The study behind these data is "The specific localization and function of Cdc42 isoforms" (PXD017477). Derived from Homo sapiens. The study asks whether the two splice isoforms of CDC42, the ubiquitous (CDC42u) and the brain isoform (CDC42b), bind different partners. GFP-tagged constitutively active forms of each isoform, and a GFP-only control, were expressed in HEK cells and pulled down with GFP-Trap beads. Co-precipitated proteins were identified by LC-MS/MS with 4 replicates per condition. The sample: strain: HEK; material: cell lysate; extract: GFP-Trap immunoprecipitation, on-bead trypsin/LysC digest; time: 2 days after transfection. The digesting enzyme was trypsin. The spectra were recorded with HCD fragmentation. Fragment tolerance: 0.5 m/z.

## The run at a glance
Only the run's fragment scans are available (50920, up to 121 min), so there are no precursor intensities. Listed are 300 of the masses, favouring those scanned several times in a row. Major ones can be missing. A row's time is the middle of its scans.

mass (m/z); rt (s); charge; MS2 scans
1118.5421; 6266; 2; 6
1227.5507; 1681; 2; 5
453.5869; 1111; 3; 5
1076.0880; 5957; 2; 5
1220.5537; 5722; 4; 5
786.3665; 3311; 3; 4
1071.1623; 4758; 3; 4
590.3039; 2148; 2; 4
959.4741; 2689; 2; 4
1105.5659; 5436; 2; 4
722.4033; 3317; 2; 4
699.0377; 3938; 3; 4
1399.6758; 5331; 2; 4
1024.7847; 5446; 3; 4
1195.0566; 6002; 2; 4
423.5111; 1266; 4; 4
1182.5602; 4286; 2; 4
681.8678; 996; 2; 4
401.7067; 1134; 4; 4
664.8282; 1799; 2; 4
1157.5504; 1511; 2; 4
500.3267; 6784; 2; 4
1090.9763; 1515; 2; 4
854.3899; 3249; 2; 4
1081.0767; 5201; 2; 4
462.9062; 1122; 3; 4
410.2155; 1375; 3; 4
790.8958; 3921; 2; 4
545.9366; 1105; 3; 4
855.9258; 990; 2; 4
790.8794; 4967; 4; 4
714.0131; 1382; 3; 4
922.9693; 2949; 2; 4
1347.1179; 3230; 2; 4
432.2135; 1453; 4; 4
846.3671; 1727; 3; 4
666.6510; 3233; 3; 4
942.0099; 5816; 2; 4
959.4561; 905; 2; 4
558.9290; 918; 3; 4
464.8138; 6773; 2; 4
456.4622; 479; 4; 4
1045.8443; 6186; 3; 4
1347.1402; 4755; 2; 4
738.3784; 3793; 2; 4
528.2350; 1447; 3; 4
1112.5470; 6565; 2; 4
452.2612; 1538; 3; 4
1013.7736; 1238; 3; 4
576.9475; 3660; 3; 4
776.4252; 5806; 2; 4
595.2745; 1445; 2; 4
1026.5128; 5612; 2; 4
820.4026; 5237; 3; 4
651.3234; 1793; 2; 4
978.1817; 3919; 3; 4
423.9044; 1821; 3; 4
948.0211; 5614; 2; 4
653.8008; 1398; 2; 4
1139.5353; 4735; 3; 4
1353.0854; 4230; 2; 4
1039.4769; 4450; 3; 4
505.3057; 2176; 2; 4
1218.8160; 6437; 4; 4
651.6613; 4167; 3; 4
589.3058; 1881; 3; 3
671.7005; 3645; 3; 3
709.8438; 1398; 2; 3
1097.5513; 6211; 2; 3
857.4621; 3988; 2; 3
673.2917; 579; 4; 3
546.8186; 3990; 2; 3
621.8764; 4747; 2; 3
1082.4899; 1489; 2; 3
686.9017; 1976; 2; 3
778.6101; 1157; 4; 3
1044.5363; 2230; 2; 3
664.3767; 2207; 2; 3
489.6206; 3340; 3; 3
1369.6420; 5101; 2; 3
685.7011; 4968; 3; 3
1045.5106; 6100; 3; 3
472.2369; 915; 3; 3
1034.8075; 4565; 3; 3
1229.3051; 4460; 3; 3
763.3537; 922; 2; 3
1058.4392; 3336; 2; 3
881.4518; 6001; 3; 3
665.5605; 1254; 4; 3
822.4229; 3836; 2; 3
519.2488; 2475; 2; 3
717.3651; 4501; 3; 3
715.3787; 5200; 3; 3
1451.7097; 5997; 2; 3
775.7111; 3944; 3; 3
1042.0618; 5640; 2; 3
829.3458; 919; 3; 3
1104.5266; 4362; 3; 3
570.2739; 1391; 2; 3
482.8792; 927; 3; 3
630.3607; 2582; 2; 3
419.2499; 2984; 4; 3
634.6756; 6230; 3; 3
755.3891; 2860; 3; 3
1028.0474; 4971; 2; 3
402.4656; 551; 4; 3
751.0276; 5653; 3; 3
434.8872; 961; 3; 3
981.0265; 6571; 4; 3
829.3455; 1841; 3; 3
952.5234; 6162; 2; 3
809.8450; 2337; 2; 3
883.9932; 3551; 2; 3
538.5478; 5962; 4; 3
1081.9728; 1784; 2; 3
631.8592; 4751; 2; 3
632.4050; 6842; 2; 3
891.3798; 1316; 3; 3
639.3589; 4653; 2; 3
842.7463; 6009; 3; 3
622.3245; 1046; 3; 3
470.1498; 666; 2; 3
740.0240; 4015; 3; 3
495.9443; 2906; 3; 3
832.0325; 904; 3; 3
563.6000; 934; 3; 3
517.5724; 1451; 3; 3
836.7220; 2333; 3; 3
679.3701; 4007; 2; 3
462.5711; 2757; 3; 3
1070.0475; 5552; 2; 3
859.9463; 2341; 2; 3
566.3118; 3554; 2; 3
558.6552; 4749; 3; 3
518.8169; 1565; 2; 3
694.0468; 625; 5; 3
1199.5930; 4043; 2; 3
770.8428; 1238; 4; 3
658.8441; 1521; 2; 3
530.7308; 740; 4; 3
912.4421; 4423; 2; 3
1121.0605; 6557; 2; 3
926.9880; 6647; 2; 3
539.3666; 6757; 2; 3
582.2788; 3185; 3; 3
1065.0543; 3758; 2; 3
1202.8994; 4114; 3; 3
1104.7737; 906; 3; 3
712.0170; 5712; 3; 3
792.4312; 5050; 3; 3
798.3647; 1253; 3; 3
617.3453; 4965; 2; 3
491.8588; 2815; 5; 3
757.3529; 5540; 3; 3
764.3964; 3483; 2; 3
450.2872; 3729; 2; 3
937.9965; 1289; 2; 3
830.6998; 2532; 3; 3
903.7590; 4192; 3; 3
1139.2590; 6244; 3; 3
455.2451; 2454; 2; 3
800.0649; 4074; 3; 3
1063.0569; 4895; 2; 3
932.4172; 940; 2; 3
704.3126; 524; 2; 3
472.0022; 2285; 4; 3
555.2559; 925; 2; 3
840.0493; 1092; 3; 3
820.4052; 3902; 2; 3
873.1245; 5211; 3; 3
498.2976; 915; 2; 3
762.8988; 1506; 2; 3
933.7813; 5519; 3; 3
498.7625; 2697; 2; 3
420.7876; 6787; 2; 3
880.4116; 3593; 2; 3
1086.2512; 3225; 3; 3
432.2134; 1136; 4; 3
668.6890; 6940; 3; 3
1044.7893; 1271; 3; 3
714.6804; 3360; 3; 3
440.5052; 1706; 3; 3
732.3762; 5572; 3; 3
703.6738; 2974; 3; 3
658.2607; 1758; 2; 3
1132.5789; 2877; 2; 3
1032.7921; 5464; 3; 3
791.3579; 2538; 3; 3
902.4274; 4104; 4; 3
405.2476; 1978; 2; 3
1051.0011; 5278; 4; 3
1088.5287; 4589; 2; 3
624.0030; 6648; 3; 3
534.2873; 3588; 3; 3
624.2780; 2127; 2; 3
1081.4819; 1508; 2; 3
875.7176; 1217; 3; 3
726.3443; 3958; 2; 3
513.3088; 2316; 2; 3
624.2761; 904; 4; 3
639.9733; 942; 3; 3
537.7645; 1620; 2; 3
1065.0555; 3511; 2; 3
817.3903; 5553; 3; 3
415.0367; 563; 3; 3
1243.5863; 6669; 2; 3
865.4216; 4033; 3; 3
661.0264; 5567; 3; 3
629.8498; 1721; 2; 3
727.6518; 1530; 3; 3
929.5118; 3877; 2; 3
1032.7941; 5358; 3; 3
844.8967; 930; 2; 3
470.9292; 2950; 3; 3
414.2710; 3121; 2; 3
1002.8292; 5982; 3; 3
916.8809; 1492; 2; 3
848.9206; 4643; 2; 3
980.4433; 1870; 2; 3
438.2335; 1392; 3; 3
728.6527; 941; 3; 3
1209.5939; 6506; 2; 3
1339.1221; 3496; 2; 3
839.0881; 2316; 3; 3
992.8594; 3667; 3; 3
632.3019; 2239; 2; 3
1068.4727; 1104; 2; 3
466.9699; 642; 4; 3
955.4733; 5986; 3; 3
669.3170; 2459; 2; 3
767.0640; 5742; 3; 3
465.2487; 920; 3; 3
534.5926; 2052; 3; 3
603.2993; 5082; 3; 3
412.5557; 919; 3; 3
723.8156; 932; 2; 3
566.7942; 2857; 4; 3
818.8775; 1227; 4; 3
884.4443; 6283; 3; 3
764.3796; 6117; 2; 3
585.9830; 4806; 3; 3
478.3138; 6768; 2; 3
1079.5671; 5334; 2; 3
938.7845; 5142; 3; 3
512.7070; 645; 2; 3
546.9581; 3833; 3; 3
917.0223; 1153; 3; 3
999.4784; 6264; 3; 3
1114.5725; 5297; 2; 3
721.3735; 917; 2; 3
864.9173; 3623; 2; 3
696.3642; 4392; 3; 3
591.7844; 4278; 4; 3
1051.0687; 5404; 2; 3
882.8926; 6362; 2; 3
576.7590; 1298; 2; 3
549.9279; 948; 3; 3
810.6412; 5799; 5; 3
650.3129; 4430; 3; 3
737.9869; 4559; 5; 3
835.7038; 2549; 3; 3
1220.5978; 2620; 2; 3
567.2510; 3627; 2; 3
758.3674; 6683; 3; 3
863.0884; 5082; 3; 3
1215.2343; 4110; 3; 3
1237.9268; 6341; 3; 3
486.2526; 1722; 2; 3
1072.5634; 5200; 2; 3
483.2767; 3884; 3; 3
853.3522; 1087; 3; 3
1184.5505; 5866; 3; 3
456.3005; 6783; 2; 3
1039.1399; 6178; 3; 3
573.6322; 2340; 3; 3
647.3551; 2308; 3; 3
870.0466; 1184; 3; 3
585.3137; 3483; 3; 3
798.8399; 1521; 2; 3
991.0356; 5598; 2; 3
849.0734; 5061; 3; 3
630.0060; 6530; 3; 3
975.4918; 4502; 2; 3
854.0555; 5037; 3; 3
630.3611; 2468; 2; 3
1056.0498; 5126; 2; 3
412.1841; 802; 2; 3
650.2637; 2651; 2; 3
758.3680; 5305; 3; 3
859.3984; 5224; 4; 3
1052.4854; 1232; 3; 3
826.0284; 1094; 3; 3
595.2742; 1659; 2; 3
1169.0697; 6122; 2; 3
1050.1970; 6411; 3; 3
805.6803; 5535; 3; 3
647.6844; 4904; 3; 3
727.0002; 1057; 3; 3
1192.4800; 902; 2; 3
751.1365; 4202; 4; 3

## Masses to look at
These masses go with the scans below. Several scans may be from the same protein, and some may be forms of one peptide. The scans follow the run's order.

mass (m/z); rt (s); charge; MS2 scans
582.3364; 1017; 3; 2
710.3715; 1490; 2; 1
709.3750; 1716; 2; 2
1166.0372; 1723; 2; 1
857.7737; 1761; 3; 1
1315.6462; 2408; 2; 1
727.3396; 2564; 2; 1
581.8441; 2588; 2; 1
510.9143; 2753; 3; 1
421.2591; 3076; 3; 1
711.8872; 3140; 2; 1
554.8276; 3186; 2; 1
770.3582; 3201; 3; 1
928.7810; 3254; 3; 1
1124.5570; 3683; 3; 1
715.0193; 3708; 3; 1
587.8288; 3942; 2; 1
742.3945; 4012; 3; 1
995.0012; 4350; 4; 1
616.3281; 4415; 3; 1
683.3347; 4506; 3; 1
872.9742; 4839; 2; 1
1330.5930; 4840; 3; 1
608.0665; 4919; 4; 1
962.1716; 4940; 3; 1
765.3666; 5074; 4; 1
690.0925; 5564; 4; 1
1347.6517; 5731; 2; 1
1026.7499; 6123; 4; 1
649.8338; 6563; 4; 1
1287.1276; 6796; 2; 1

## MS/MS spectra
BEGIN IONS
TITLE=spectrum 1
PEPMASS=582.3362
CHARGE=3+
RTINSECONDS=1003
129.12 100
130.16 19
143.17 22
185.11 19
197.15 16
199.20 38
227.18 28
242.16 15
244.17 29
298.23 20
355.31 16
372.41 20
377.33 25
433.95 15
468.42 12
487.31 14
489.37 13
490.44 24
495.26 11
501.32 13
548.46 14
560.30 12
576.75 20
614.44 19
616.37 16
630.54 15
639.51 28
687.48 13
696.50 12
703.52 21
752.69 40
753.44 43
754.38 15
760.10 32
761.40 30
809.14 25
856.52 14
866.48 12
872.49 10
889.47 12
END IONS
Match: KLLITGTEQFNQKPK (confidence 0.99)
Protein: Golgi-specific brefeldin A-resistance guanine nucleotide exchange factor 1 (GBF1, Q92538)
Identified fragments: 244.17 is y2, 372.41 is y3, 614.44 is y5, 761.40 is y6, 889.47 is y7, 560.30 is y9++, 639.51 is y11++, 752.69 is y13++, 809.14 is y14++, 242.16 is b2, 468.42 is b4, 856.52 is b8, 129.12 is y1-H2O, 227.18 is y2-NH3, 872.49 is y7-NH3, 630.54 is y11-H2O++

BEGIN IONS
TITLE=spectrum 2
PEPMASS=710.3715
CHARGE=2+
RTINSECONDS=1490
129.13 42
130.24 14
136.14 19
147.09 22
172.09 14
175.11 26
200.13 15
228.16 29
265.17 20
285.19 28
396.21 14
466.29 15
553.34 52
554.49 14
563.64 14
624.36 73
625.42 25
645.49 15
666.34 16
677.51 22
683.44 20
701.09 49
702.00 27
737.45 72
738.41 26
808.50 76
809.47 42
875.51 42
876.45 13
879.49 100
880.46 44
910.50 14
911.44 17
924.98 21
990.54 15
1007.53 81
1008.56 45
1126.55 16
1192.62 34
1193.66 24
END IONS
Match: LNGQQAALASQYR (confidence 0.99)
Protein: Protein PRRC2C (PRRC2C, Q9Y520)
Identified fragments: 175.11 is y1, 466.29 is y3, 553.34 is y4, 624.36 is y5, 737.45 is y6, 808.50 is y7, 879.49 is y8, 1007.53 is y9, 1192.62 is y11, 228.16 is b2, 285.19 is b3, 683.44 is b7, 990.54 is y9-NH3, 396.21 is b4-NH3, 666.34 is b7-NH3, 200.13 is a2, 701.09 is prec-H2O++, 136.14 is imm. Y, 554.49 is y4 iso1, 625.42 is y5 iso1, 738.41 is y6 iso1, 809.47 is y7 iso1, 880.46 is y8 iso1, 1008.56 is y9 iso1, 1193.66 is y11 iso1

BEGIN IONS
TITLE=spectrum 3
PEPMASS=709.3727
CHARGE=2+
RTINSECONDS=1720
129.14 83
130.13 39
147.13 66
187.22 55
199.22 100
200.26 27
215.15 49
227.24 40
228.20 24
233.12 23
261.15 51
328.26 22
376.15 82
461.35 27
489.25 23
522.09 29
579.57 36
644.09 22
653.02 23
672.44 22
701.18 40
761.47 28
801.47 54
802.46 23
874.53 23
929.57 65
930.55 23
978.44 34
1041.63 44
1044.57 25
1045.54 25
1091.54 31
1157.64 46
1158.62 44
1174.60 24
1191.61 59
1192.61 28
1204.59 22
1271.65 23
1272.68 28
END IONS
Match: MEDIKEVNQALK (confidence 0.99)
Protein: RUN and FYVE domain-containing protein 1 (RUFY1, Q96T51)
Identified fragments: 147.13 is y1, 672.44 is y6, 801.47 is y7, 929.57 is y8, 522.09 is y9++, 1157.64 is y10, 579.57 is y10++, 644.09 is y11++, 261.15 is b2, 376.15 is b3, 489.25 is b4, 1271.65 is b11, 129.14 is y1-H2O, 233.12 is a2, 461.35 is a4, 802.46 is y7 iso1, 930.55 is y8 iso1

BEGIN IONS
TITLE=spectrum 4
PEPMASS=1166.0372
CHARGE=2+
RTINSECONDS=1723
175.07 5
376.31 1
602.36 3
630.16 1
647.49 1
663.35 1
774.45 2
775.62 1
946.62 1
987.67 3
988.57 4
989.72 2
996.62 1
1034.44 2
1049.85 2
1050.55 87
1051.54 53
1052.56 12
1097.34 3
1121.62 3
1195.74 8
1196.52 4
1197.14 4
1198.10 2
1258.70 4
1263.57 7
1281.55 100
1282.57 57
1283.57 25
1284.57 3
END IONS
Match: MENGAVYSPTTEEDPGPARGPR (confidence 0.60) / anything else (confidence 0.40)
Protein: CKLF-like MARVEL transmembrane domain-containing protein 6 (CMTM6, Q9NX76), if the peptide is right
Identified fragments: 175.07 is y1, 1281.55 is y12, 602.36 is b6, 1050.55 is b10, 1282.57 is y12 iso1

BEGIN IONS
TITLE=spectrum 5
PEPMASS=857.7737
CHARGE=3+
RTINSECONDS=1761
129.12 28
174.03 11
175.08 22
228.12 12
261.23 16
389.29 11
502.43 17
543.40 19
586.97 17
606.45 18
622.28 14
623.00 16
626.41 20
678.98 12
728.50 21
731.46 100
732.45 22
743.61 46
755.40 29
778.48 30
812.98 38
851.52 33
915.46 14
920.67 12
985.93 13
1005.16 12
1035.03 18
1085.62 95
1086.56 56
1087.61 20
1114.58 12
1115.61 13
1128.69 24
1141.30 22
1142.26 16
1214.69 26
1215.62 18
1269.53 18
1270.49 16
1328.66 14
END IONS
Match: TGRESSLPSKEALEPSGENVIQNK selected as M+1 (confidence 0.90)
Protein: Erlin-1 (ERLIN1, O75477)
Identified fragments: 261.23 is y2, 389.29 is y3, 502.43 is y4, 1085.62 is y10, 543.40 is y10++, 1214.69 is y11, 920.67 is y17++, 1128.69 is y21++, 731.46 is b7, 915.46 is b9, 586.97 is b11++, 622.28 is b12++, 678.98 is b13++, 743.61 is b14++, 985.93 is b19++, 1035.03 is b20++, 728.50 is b21+++, 129.12 is y1-H2O, 851.52 is prec-H2O+++, 732.45 is b7 iso1, 1086.56 is y10 iso1, 1215.62 is y11 iso1

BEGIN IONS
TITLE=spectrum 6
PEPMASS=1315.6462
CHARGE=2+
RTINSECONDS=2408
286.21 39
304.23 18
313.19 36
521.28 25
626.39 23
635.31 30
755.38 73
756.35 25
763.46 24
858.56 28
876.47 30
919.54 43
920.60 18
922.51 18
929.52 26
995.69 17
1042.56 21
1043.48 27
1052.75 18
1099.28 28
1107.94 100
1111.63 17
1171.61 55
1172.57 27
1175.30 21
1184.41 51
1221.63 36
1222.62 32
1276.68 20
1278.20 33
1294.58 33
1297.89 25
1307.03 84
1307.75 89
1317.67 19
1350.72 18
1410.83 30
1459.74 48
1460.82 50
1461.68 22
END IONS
Match: ESSLPSKEALEPSGENVIQNKESTG (confidence 0.99)
Protein: Erlin-1 (ERLIN1, O75477)
Identified fragments: 521.28 is y5, 635.31 is y6, 763.46 is y7, 876.47 is y8, 1459.74 is y14, 1107.94 is y21++, 304.23 is b3, 858.56 is b8, 929.52 is b9, 1042.56 is b10, 1171.61 is b11, 1184.41 is b22++, 1278.20 is b24++, 286.21 is b3-H2O, 1307.03 is prec-H2O++, 1172.57 is b11 iso1, 1460.82 is y14 iso1

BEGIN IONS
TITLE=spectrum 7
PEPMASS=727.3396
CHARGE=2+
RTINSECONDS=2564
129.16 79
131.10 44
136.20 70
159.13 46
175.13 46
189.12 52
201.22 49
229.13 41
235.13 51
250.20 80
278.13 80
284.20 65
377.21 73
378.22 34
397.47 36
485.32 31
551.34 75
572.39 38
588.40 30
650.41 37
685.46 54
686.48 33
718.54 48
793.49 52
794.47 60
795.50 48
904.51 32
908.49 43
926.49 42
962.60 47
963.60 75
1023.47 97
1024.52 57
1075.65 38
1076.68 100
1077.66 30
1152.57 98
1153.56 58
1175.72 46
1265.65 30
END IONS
Match: TSLEDEEVFEQK (confidence 0.99)
Protein: Mitochondrial tRNA-specific 2-thiouridylase 1 (TRMU, O75648)
Identified fragments: 551.34 is y4, 650.41 is y5, 908.49 is y7, 1023.47 is y8, 1152.57 is y9, 1265.65 is y10, 189.12 is b2, 129.16 is y1-H2O, 284.20 is b3-H2O, 718.54 is prec-H2O++, 1024.52 is y8 iso1, 1153.56 is y9 iso1

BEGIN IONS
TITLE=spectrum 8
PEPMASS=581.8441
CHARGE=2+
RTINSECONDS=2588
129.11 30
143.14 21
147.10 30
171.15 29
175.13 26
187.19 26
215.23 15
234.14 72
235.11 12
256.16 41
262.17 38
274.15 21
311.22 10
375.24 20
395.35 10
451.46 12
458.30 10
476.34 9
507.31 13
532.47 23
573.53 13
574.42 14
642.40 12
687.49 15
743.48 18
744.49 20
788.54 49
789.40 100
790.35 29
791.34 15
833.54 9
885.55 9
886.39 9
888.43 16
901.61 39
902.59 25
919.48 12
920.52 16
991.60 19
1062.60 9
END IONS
Match: NFITIKDALK (confidence 0.99)
Protein: Cysteine--tRNA ligase, cytoplasmic (CARS1, P49589)
Identified fragments: 147.10 is y1, 574.42 is y5, 687.49 is y6, 788.54 is y7, 901.61 is y8, 451.46 is y8++, 262.17 is b2, 375.24 is b3, 476.34 is b4, 129.11 is y1-H2O, 458.30 is b4-H2O, 885.55 is b8-H2O, 234.14 is a2, 902.59 is y8 iso1

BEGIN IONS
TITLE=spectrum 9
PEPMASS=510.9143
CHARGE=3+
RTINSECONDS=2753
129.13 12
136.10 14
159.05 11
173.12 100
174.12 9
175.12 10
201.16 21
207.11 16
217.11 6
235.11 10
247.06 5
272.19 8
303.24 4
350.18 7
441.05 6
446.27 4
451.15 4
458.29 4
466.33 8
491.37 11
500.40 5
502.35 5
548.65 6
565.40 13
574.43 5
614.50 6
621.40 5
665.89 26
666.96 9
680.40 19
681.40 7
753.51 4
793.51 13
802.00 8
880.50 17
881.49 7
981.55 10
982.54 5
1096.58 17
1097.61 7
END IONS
Match: SLCMDTSLDVYRK (confidence 0.90)
Protein: Dehydrogenase/reductase SDR family member 7 (DHRS7, Q9Y394)
Identified fragments: 303.24 is y2, 466.33 is y3, 565.40 is y4, 680.40 is y5, 793.51 is y6, 880.50 is y7, 441.05 is y7++, 981.55 is y8, 491.37 is y8++, 1096.58 is y9, 614.50 is y10++, 665.89 is y11++, 201.16 is b2, 129.13 is y1-H2O, 173.12 is a2, 136.10 is imm. Y, 681.40 is y5 iso1, 881.49 is y7 iso1, 982.54 is y8 iso1, 1097.61 is y9 iso1

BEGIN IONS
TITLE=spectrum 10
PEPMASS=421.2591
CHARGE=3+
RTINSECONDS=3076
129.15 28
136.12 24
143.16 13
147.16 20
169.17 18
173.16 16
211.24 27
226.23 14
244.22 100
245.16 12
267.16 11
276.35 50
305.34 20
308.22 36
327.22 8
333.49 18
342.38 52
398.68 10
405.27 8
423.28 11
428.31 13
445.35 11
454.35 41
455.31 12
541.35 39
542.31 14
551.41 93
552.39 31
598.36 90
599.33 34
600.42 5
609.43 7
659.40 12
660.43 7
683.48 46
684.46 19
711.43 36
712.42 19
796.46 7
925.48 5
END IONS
Match: GLRVDGLPPLPK (confidence 0.99)
Protein: Protein FAM89A (FAM89A, Q96GI7)
Identified fragments: 147.16 is y1, 244.22 is y2, 454.35 is y4, 551.41 is y5, 276.35 is y5++, 327.22 is b3, 541.35 is b5, 598.36 is b6, 711.43 is b7, 129.15 is y1-H2O, 226.23 is y2-H2O, 143.16 is a2, 455.31 is y4 iso1, 542.31 is b5 iso1, 552.39 is y5 iso1, 599.33 is b6 iso1, 712.42 is b7 iso1

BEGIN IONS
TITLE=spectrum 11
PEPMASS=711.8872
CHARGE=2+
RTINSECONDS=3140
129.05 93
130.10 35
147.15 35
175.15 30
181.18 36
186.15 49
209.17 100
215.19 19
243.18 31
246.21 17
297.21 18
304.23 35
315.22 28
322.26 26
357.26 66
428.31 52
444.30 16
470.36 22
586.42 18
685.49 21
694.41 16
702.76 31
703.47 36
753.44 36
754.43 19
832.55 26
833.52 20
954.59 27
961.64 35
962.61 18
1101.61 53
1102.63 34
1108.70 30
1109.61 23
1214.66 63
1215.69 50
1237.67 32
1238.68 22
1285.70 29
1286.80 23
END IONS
Match: GKEFEFSQLPLK (confidence 0.99)
Protein: Signal recognition particle receptor subunit beta (SRPRB, Q9Y5M8)
Identified fragments: 147.15 is y1, 357.26 is y3, 470.36 is y4, 685.49 is y6, 832.55 is y7, 961.64 is y8, 1108.70 is y9, 1237.67 is y10, 186.15 is b2, 315.22 is b3, 129.05 is y1-H2O, 243.18 is y2-NH3, 297.21 is b3-H2O, 444.30 is b4-H2O, 702.76 is prec-H2O++, 962.61 is y8 iso1, 1109.61 is y9 iso1, 1238.68 is y10 iso1

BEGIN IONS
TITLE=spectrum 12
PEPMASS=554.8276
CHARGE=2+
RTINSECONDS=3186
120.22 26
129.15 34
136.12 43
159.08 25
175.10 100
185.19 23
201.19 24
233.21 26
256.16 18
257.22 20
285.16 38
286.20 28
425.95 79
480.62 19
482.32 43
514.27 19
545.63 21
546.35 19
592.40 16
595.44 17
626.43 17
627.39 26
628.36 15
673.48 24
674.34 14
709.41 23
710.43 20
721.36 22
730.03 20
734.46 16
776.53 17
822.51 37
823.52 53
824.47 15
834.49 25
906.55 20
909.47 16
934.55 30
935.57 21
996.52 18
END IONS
Match: not identified

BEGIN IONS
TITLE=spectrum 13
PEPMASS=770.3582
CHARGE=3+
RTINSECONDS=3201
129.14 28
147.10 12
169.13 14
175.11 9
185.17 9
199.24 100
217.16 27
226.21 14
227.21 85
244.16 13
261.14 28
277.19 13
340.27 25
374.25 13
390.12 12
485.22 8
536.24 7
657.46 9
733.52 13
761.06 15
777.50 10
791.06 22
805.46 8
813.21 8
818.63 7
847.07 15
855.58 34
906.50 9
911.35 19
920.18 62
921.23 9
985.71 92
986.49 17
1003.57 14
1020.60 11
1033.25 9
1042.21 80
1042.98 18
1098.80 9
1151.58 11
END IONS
Match: LLLMEEDQEEDECRTTLNK (confidence 0.90)
Protein: Tetratricopeptide repeat protein 12 (TTC12, Q9H892)
Identified fragments: 147.10 is y1, 261.14 is y2, 374.25 is y3, 733.52 is y12++, 791.06 is y13++, 855.58 is y14++, 920.18 is y15++, 985.71 is y16++, 657.46 is y16+++, 1042.21 is y17++, 1098.80 is y18++, 227.21 is b2, 340.27 is b3, 129.14 is y1-H2O, 244.16 is y2-NH3, 199.24 is a2, 911.35 is y15-NH3++ or y15-H2O++

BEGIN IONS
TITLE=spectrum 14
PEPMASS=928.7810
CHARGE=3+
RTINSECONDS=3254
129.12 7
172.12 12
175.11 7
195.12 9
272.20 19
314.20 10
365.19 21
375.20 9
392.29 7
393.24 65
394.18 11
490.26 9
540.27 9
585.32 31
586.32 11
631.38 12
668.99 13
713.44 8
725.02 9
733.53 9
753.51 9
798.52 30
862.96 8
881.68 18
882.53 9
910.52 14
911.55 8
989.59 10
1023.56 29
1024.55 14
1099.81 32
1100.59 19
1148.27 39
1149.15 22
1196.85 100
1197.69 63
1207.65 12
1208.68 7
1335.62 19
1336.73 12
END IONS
Match: TPGHPPPPEIPSELGACDFEKPESPR (confidence 0.90)
Protein: Golgi-specific brefeldin A-resistance guanine nucleotide exchange factor 1 (GBF1, Q92538)
Identified fragments: 175.11 is y1, 272.20 is y2, 585.32 is y5, 713.44 is y6, 989.59 is y8, 1335.62 is y12, 725.02 is y13++, 881.68 is y16++, 1099.81 is y20++, 733.53 is y20+++, 1148.27 is y21++, 1196.85 is y22++, 798.52 is y22+++, 862.96 is y24+++, 393.24 is b4, 490.26 is b5, 910.52 is b9, 1023.56 is b10, 375.20 is b4-H2O, 365.19 is a4, 668.99 is b13++ or y18+++, 1207.65 is b12 or y10, 394.18 is b4 iso1, 586.32 is y5 iso1, 911.55 is b9 iso1, 1024.55 is b10 iso1

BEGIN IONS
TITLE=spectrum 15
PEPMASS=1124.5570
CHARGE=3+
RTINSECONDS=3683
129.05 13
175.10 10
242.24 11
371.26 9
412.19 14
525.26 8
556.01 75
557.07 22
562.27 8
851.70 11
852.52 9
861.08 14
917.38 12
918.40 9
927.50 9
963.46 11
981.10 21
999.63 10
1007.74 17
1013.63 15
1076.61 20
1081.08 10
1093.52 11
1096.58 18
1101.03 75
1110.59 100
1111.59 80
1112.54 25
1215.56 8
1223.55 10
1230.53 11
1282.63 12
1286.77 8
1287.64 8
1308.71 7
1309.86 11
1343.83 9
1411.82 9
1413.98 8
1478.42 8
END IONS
Match: LKEYSETEKEAPWQIQETAPPSSWPQVGR (confidence 0.90)
Protein: Multidrug resistance-associated protein 1 (ABCC1, P33527)
Identified fragments: 175.10 is y1, 1013.63 is y9, 1110.59 is y10, 1282.63 is y12, 1411.82 is y13, 242.24 is b2, 371.26 is b3, 1308.71 is b11, 917.38 is b15++, 981.10 is b16++, 1093.52 is y10-NH3, 963.46 is b8-NH3, 556.01 is y10++ or y5, 851.70 is b14-H2O++ or b7, 1111.59 is y10 iso1

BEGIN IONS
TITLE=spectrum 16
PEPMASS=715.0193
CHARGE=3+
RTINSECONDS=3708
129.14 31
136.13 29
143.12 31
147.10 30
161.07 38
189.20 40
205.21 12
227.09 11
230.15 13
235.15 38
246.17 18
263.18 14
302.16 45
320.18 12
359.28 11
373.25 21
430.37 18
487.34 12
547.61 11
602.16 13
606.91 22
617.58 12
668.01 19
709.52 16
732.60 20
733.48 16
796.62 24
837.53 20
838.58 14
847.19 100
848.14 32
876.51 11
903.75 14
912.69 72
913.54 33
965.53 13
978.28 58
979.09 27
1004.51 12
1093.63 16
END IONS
Match: STMMTQEQIQKEYDALVK (confidence 0.99)
Protein: Unconventional myosin-VI (MYO6, Q9UM54)
Identified fragments: 147.10 is y1, 246.17 is y2, 359.28 is y3, 430.37 is y4, 837.53 is y7, 965.53 is y8, 1093.63 is y9, 547.61 is y9++, 668.01 is y11++, 732.60 is y12++, 796.62 is y13++, 847.19 is y14++, 912.69 is y15++, 978.28 is y16++, 189.20 is b2, 320.18 is b3, 129.14 is y1-H2O, 903.75 is y15-H2O++, 302.16 is b3-H2O, 161.07 is a2, 136.13 is imm. Y

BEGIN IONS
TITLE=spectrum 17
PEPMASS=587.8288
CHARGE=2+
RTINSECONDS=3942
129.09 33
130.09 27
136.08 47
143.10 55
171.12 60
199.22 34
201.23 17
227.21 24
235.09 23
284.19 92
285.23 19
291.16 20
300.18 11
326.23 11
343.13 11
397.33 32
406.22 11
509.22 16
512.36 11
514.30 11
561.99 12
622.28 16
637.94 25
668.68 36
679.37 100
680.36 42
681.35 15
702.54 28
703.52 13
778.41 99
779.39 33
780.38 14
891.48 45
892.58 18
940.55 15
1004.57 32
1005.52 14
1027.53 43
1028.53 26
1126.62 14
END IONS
Match: AVLLVGLCDSGK (confidence 0.90)
Protein: Signal recognition particle receptor subunit beta (SRPRB, Q9Y5M8)
Identified fragments: 291.16 is y3, 406.22 is y4, 509.22 is y5, 622.28 is y6, 679.37 is y7, 778.41 is y8, 891.48 is y9, 1004.57 is y10, 171.12 is b2, 284.19 is b3, 397.33 is b4, 129.09 is y1-H2O, 143.10 is a2, 680.36 is y7 iso1, 779.39 is y8 iso1, 892.58 is y9 iso1, 1005.52 is y10 iso1

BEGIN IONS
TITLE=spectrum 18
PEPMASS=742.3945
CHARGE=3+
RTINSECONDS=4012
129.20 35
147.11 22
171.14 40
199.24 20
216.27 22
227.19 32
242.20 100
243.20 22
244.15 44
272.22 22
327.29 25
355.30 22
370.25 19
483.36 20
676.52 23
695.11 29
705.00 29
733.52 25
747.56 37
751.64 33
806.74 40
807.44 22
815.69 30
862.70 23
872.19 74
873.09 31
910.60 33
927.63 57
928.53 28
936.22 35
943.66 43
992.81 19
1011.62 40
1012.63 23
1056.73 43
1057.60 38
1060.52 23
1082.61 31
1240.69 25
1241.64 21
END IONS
Match: IGALQLQLSQLHEQCSSLEK (confidence 0.90)
Protein: RUN and FYVE domain-containing protein 1 (RUFY1, Q96T51)
Identified fragments: 147.11 is y1, 1060.52 is y9, 695.11 is y12++, 751.64 is y13++, 815.69 is y14++, 872.19 is y15++, 936.22 is y16++, 992.81 is y17++, 1056.73 is y19++, 705.00 is y19+++, 171.14 is b2, 242.20 is b3, 355.30 is b4, 483.36 is b5, 129.20 is y1-H2O, 327.29 is a4

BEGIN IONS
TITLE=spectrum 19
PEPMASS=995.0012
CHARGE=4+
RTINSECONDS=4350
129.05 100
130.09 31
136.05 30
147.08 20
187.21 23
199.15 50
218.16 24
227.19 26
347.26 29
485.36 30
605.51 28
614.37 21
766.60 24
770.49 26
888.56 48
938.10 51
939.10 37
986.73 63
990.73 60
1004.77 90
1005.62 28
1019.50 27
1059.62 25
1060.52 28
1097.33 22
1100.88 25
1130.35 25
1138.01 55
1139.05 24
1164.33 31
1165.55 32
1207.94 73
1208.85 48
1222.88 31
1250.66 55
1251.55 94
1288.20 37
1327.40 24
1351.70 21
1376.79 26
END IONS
Match: ILKEEQELYQKEGLGVNEVHYVDNQDCIDLIEAK selected as M+2 (confidence 0.85) / anything else (confidence 0.15)
Protein: Unconventional myosin-VI (MYO6, Q9UM54)
Identified fragments: 147.08 is y1, 218.16 is y2, 347.26 is y3, 1019.50 is y9, 1376.79 is y12, 888.56 is y15++, 1059.62 is y18++, 1138.01 is y20++, 1222.88 is y22++, 1207.94 is y31+++, 1288.20 is y33+++, 227.19 is b2, 766.60 is b12++, 986.73 is b17++, 1100.88 is b19++, 129.05 is y1-H2O, 199.15 is a2, 1250.66 is b21++ or y32+++, 136.05 is imm. Y

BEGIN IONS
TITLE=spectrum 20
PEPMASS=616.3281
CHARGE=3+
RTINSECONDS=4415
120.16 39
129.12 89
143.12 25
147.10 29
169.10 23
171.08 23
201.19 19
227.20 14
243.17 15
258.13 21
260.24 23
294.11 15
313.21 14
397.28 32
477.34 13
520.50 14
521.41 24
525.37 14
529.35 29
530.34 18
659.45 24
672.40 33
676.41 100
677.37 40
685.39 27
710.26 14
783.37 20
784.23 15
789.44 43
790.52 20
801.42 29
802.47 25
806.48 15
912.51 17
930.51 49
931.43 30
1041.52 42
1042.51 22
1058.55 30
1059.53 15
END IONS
Match: KALTDFIQEEFQHLK (confidence 0.99)
Protein: Tafazzin (TAFAZZIN, Q16635)
Identified fragments: 147.10 is y1, 260.24 is y2, 397.28 is y3, 525.37 is y4, 672.40 is y5, 801.42 is y6, 930.51 is y7, 1058.55 is y8, 313.21 is b3, 529.35 is b5, 676.41 is b6, 789.44 is b7, 129.12 is y1-H2O, 243.17 is y2-NH3, 783.37 is y6-H2O, 912.51 is y7-H2O, 1041.52 is y8-NH3, 120.16 is imm. F, 677.37 is b6 iso1, 790.52 is b7 iso1, 931.43 is y7 iso1, 1042.51 is y8-NH3 iso1, 1059.53 is y8 iso1

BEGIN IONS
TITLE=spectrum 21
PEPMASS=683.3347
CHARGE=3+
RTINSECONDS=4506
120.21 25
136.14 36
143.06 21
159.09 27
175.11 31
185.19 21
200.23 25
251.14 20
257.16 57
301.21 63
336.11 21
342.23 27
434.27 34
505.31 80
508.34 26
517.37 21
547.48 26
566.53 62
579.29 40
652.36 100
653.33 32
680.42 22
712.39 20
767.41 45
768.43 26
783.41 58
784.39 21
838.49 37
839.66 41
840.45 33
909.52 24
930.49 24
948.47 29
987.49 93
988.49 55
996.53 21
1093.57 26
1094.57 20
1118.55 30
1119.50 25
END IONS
Match: AANIPEHNTIGFMFACVGR (confidence 0.90)
Protein: F-box only protein 22 (FBXO22, Q8NEZ5)
Identified fragments: 175.11 is y1, 434.27 is y4, 505.31 is y5, 652.36 is y6, 783.41 is y7, 930.49 is y8, 987.49 is y9, 839.66 is y15++, 143.06 is b2, 257.16 is b3, 948.47 is b9, 1118.55 is b11, 579.29 is b6-NH3, 342.23 is a4, 120.21 is imm. F, 653.33 is y6 iso1, 784.39 is y7 iso1, 988.49 is y9 iso1, 1119.50 is b11 iso1

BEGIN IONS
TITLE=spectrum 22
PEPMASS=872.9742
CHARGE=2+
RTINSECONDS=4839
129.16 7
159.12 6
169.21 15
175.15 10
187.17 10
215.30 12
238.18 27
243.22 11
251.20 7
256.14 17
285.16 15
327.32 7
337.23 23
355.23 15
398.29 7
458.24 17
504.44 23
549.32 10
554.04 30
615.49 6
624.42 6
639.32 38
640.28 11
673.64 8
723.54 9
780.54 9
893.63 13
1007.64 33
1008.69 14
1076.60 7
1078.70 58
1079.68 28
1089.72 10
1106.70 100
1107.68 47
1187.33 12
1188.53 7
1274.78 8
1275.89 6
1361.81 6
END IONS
Match: RPLVASVGLNVPASVCY (confidence 0.90)
Protein: Cytochrome b-c1 complex subunit Rieske, mitochondrial (UQCRFS1, P47985) (or a close relative)
Identified fragments: 285.16 is y2, 639.32 is y6, 624.42 is b6, 723.54 is b7, 780.54 is b8, 893.63 is b9, 1007.64 is b10, 504.44 is b10++, 1106.70 is b11, 554.04 is b11++, 1274.78 is b13, 1361.81 is b14, 1089.72 is b11-NH3, 129.16 is a1, 1078.70 is a11, 640.28 is y6 iso1, 1008.69 is b10 iso1, 1107.68 is b11 iso1, 1275.89 is b13 iso1

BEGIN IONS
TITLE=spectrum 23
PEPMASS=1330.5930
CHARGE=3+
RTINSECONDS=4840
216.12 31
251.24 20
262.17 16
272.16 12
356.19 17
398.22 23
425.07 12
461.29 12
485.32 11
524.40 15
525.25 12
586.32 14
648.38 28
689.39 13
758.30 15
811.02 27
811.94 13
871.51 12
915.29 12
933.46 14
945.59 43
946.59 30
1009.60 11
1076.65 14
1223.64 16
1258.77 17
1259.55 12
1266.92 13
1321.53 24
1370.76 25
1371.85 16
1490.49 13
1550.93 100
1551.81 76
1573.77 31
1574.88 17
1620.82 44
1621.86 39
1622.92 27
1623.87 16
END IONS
Match: SQSASVESIPEVLEECTSPADHSDSASVHDMDYVNPR selected as M+1 (confidence 0.90)
Protein: Golgi-specific brefeldin A-resistance guanine nucleotide exchange factor 1 (GBF1, Q92538)
Identified fragments: 272.16 is y2, 485.32 is y4, 648.38 is y5, 1009.60 is y8, 1266.92 is y23++, 1550.93 is y28++, 216.12 is b2, 461.29 is b5, 689.39 is b7, 356.19 is b4-H2O, 758.30 is b8-H2O, 871.51 is b9-H2O, 1258.77 is y35+++ or y23-NH3++, 1490.49 is y13 or b29++

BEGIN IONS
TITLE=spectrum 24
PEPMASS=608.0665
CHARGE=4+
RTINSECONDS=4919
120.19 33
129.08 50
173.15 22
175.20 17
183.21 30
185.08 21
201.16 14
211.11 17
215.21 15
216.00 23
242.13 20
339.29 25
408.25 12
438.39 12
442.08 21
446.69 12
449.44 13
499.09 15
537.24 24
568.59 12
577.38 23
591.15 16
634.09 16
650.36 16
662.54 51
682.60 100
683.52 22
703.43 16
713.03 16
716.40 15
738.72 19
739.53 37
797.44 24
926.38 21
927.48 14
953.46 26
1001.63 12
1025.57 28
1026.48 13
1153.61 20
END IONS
Match: GKEFEFSQLPLKVEFLECSAK (confidence 0.90)
Protein: Signal recognition particle receptor subunit beta (SRPRB, Q9Y5M8)
Identified fragments: 408.25 is y4, 537.24 is y5, 650.36 is y6, 797.44 is y7, 926.38 is y8, 1025.57 is y9, 1153.61 is y10, 577.38 is y10++, 634.09 is y11++, 682.60 is y12++, 591.15 is b5, 953.46 is b8, 129.08 is y1-H2O, 201.16 is y2-NH3, 120.19 is imm. F, 927.48 is y8 iso1, 1026.48 is y9 iso1

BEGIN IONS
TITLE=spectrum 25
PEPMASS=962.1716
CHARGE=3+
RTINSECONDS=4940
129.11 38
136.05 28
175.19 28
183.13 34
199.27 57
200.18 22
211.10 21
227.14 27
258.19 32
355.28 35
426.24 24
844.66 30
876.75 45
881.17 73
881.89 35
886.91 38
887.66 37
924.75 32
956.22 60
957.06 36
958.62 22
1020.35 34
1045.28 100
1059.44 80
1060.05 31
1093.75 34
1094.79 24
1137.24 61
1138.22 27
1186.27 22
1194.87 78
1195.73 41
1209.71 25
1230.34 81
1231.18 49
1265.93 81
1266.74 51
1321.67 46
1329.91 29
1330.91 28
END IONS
Match: LLQAADSFKDQTFFLSQVSQDALRR (confidence 0.90)
Protein: Mitochondrial tRNA-specific 2-thiouridylase 1 (TRMU, O75648)
Identified fragments: 175.19 is y1, 258.19 is y4++, 1093.75 is y18++, 1137.24 is y19++, 1194.87 is y20++, 1230.34 is y21++, 1265.93 is y22++, 1329.91 is y23++, 886.91 is y23+++, 924.75 is y24+++, 227.14 is b2, 355.28 is b3, 426.24 is b4, 199.27 is a2, 1020.35 is y17++ or b18++

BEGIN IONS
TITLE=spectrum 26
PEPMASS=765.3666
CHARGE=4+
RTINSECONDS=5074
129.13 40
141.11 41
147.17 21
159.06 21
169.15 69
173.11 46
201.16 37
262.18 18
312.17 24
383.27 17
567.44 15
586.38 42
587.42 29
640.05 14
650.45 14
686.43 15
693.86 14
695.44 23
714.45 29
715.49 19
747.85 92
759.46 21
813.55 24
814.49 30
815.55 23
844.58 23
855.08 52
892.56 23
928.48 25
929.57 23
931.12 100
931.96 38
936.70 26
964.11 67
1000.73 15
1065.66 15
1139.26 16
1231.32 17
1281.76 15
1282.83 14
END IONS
Match: APVDITGQFEKWGEEEAELN(deam)KNFYDK (confidence 0.55) / APVDITGQFEKWGEEEAELNKNFYDK selected as M+1 (confidence 0.30) / APVDITGQFEKWGEEEAELNKN(deam)FYDK (confidence 0.10)
The extra dalton could be deamidation or an isotope peak.
Protein: Cysteine--tRNA ligase, cytoplasmic (CARS1, P49589)
Identified fragments (first sequence): 147.17 is y1, 262.18 is y2, 686.43 is y5, 814.49 is y6, 586.38 is y9++, 1139.26 is y18++, 855.08 is y21+++, 931.12 is y23+++, 964.11 is y24+++, 169.15 is b2, 383.27 is b4, 129.13 is y1-H2O, 141.11 is a2, 1065.66 is y17++ or b19++, 159.06 is imm. W

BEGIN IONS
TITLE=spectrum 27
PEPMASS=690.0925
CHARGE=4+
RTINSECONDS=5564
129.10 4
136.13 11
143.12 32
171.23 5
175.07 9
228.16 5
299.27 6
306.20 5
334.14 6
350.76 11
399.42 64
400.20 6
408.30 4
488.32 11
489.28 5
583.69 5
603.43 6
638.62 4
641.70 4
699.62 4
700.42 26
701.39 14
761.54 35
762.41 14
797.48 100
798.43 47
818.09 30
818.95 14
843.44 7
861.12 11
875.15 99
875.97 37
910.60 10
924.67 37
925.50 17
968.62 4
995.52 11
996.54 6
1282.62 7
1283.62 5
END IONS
Match: FWEGDFHRDMEALNVLPPDVLTR (confidence 0.90)
Protein: Cysteine--tRNA ligase, cytoplasmic (CARS1, P49589)
Identified fragments: 175.07 is y1, 488.32 is y4, 603.43 is y5, 700.42 is y6, 350.76 is y6++, 797.48 is y7, 399.42 is y7++, 910.60 is y8, 334.14 is b2, 761.54 is b12++, 818.09 is b13++, 875.15 is b14++, 583.69 is b14+++, 924.67 is b15++, 306.20 is a2, 489.28 is y4 iso1, 701.39 is y6 iso1, 798.43 is y7 iso1

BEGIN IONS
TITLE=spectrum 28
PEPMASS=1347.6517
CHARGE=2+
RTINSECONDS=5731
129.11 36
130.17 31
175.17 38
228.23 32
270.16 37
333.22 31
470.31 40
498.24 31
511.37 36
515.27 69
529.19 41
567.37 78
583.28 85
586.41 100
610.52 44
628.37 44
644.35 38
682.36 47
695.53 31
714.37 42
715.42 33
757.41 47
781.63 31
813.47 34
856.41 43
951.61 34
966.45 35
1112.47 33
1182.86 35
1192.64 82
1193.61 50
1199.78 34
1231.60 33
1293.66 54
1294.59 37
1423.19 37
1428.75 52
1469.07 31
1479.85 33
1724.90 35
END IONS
Match: IDATQVEVNPFGETPEGQVVCFDAK selected as M+1 (confidence 0.90)
Protein: Succinate--CoA ligase [GDP-forming] subunit beta, mitochondrial (SUCLG2, Q96I99)
Identified fragments: 333.22 is y3, 583.28 is y5, 682.36 is y6, 966.45 is y9, 1192.64 is y11, 1293.66 is y12, 1479.85 is y14, 529.19 is b5, 628.37 is b6, 757.41 is b7, 856.41 is b8, 129.11 is y1-H2O, 511.37 is b5-H2O, 1193.61 is y11 iso1, 1294.59 is y12 iso1

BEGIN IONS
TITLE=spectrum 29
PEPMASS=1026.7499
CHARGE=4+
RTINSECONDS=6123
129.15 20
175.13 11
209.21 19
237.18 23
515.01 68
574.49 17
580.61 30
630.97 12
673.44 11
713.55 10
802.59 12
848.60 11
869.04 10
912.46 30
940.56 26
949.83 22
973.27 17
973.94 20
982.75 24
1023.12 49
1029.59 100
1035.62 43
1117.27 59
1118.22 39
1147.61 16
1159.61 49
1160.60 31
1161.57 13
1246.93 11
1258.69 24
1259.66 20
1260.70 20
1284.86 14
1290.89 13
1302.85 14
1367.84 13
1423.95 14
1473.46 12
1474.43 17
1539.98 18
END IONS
Match: GVNGGKDFEQDILEDMYHAIKNEEIVMPEEQTGLVR (confidence 0.90)
Protein: Golgi-specific brefeldin A-resistance guanine nucleotide exchange factor 1 (GBF1, Q92538)
Identified fragments: 175.13 is y1, 673.44 is y6, 802.59 is y7, 515.01 is y9++, 1159.61 is y10, 580.61 is y10++, 1258.69 is y11, 1147.61 is b11, 574.49 is b11++, 1260.70 is b12, 630.97 is b12++, 1117.27 is b20++, 1302.85 is b23++, 869.04 is b23+++, 1423.95 is b25++, 949.83 is b25+++, 1473.46 is b26++, 982.75 is b26+++, 129.15 is a2, 1160.60 is y10 iso1, 1259.66 is y11 iso1

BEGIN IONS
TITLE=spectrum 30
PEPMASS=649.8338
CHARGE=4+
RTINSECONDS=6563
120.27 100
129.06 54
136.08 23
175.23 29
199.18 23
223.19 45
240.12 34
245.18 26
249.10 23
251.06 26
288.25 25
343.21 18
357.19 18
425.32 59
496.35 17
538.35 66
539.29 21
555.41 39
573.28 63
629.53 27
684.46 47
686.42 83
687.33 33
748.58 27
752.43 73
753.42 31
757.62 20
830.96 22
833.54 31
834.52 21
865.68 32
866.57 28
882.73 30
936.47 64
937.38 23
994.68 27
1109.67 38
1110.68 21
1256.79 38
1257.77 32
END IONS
Match: KDTEVLFCFEQFDELTLLHLR (confidence 0.90)
Protein: Heat shock protein 75 kDa, mitochondrial (TRAP1, Q12931)
Identified fragments: 175.23 is y1, 288.25 is y2, 425.32 is y3, 538.35 is y4, 752.43 is y6, 865.68 is y7, 994.68 is y8, 1109.67 is y9, 1256.79 is y10, 757.62 is y12++, 830.96 is y13++, 882.73 is y14++, 573.28 is b5, 686.42 is b6, 833.54 is b7, 936.47 is b8, 748.58 is y12-H2O++, 555.41 is y9++ or b5-H2O, 120.27 is imm. F, 539.29 is y4 iso1, 687.33 is b6 iso1, 753.42 is y6 iso1, 834.52 is b7 iso1, 937.38 is b8 iso1, 1110.68 is y9 iso1, 1257.77 is y10 iso1

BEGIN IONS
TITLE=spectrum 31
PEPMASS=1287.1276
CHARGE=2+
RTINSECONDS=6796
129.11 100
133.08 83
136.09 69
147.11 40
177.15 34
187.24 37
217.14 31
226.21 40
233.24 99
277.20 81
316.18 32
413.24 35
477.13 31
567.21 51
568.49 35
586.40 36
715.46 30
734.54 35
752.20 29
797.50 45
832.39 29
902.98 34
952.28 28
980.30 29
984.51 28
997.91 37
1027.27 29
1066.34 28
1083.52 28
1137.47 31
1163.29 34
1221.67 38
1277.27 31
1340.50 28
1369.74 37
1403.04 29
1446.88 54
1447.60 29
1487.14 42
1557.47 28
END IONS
Match: not identified

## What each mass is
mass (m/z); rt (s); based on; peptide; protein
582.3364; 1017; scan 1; KLLITGTEQFNQKPK; GBF1
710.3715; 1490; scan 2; LNGQQAALASQYR; PRRC2C
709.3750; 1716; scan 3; MEDIKEVNQALK; RUFY1
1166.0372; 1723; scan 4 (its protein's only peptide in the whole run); MENGAVYSPTTEEDPGPARGPR (uncertain); CMTM6, if the peptide is right (rests on one peptide)
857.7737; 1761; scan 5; TGRESSLPSKEALEPSGENVIQNK selected as M+1; ERLIN1
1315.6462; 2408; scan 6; ESSLPSKEALEPSGENVIQNKESTG; ERLIN1
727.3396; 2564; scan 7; TSLEDEEVFEQK; TRMU
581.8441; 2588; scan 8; NFITIKDALK; CARS1
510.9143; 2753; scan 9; SLCMDTSLDVYRK; DHRS7
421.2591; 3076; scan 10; GLRVDGLPPLPK; FAM89A
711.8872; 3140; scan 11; GKEFEFSQLPLK; SRPRB
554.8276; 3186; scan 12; not assigned; -
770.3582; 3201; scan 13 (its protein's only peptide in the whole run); LLLMEEDQEEDECRTTLNK; TTC12 (rests on one peptide)
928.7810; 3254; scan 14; TPGHPPPPEIPSELGACDFEKPESPR; GBF1
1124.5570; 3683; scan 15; LKEYSETEKEAPWQIQETAPPSSWPQVGR; ABCC1
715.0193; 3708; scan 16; STMMTQEQIQKEYDALVK; MYO6
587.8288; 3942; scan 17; AVLLVGLCDSGK; SRPRB
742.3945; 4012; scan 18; IGALQLQLSQLHEQCSSLEK; RUFY1
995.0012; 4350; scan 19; ILKEEQELYQKEGLGVNEVHYVDNQDCIDLIEAK selected as M+2; MYO6
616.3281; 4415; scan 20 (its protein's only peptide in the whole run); KALTDFIQEEFQHLK; TAFAZZIN (rests on one peptide)
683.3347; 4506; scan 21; AANIPEHNTIGFMFACVGR; FBXO22
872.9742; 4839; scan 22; RPLVASVGLNVPASVCY; UQCRFS1 (or a close relative)
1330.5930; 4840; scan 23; SQSASVESIPEVLEECTSPADHSDSASVHDMDYVNPR selected as M+1; GBF1
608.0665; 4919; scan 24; GKEFEFSQLPLKVEFLECSAK; SRPRB
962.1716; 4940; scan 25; LLQAADSFKDQTFFLSQVSQDALRR; TRMU
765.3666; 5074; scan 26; APVDITGQFEKWGEEEAELN(deam)KNFYDK (uncertain); CARS1
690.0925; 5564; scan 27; FWEGDFHRDMEALNVLPPDVLTR; CARS1
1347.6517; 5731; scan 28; IDATQVEVNPFGETPEGQVVCFDAK selected as M+1; SUCLG2
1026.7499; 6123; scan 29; GVNGGKDFEQDILEDMYHAIKNEEIVMPEEQTGLVR; GBF1
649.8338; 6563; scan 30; KDTEVLFCFEQFDELTLLHLR; TRAP1
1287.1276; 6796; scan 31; not assigned; -

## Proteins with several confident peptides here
- Scans 1, 14, 23 and 29: 4 peptides of Golgi-specific brefeldin A-resistance guanine nucleotide exchange factor 1 (GBF1, Q92538). These scans cover residues 346-382, 702-716, 861-896 and 1751-1776 of its 1860 residues.
- Scans 3 and 18: 2 peptides of RUN and FYVE domain-containing protein 1 (RUFY1, Q96T51). These scans cover residues 530-549 and 624-635 of its 708 residues.
- Scans 5 and 6: 2 peptides of Erlin-1 (ERLIN1, O75477). These scans cover residues 321-348 of its 348 residues.
- Scans 7 and 25: 2 peptides of Mitochondrial tRNA-specific 2-thiouridylase 1 (TRMU, O75648). These scans cover residues 131-142 and 163-187 of its 421 residues.
- Scans 8, 26 and 27: 3 peptides of Cysteine--tRNA ligase, cytoplasmic (CARS1, P49589). These scans cover residues 218-240, 413-422 and 472-497 of its 748 residues.
- Scans 11, 17 and 24: 3 peptides of Signal recognition particle receptor subunit beta (SRPRB, Q9Y5M8). These scans cover residues 66-77 and 229-249 of its 271 residues.
- Scans 16 and 19: 2 peptides of Unconventional myosin-VI (MYO6, Q9UM54). These scans cover residues 488-521 and 887-904 of its 1294 residues.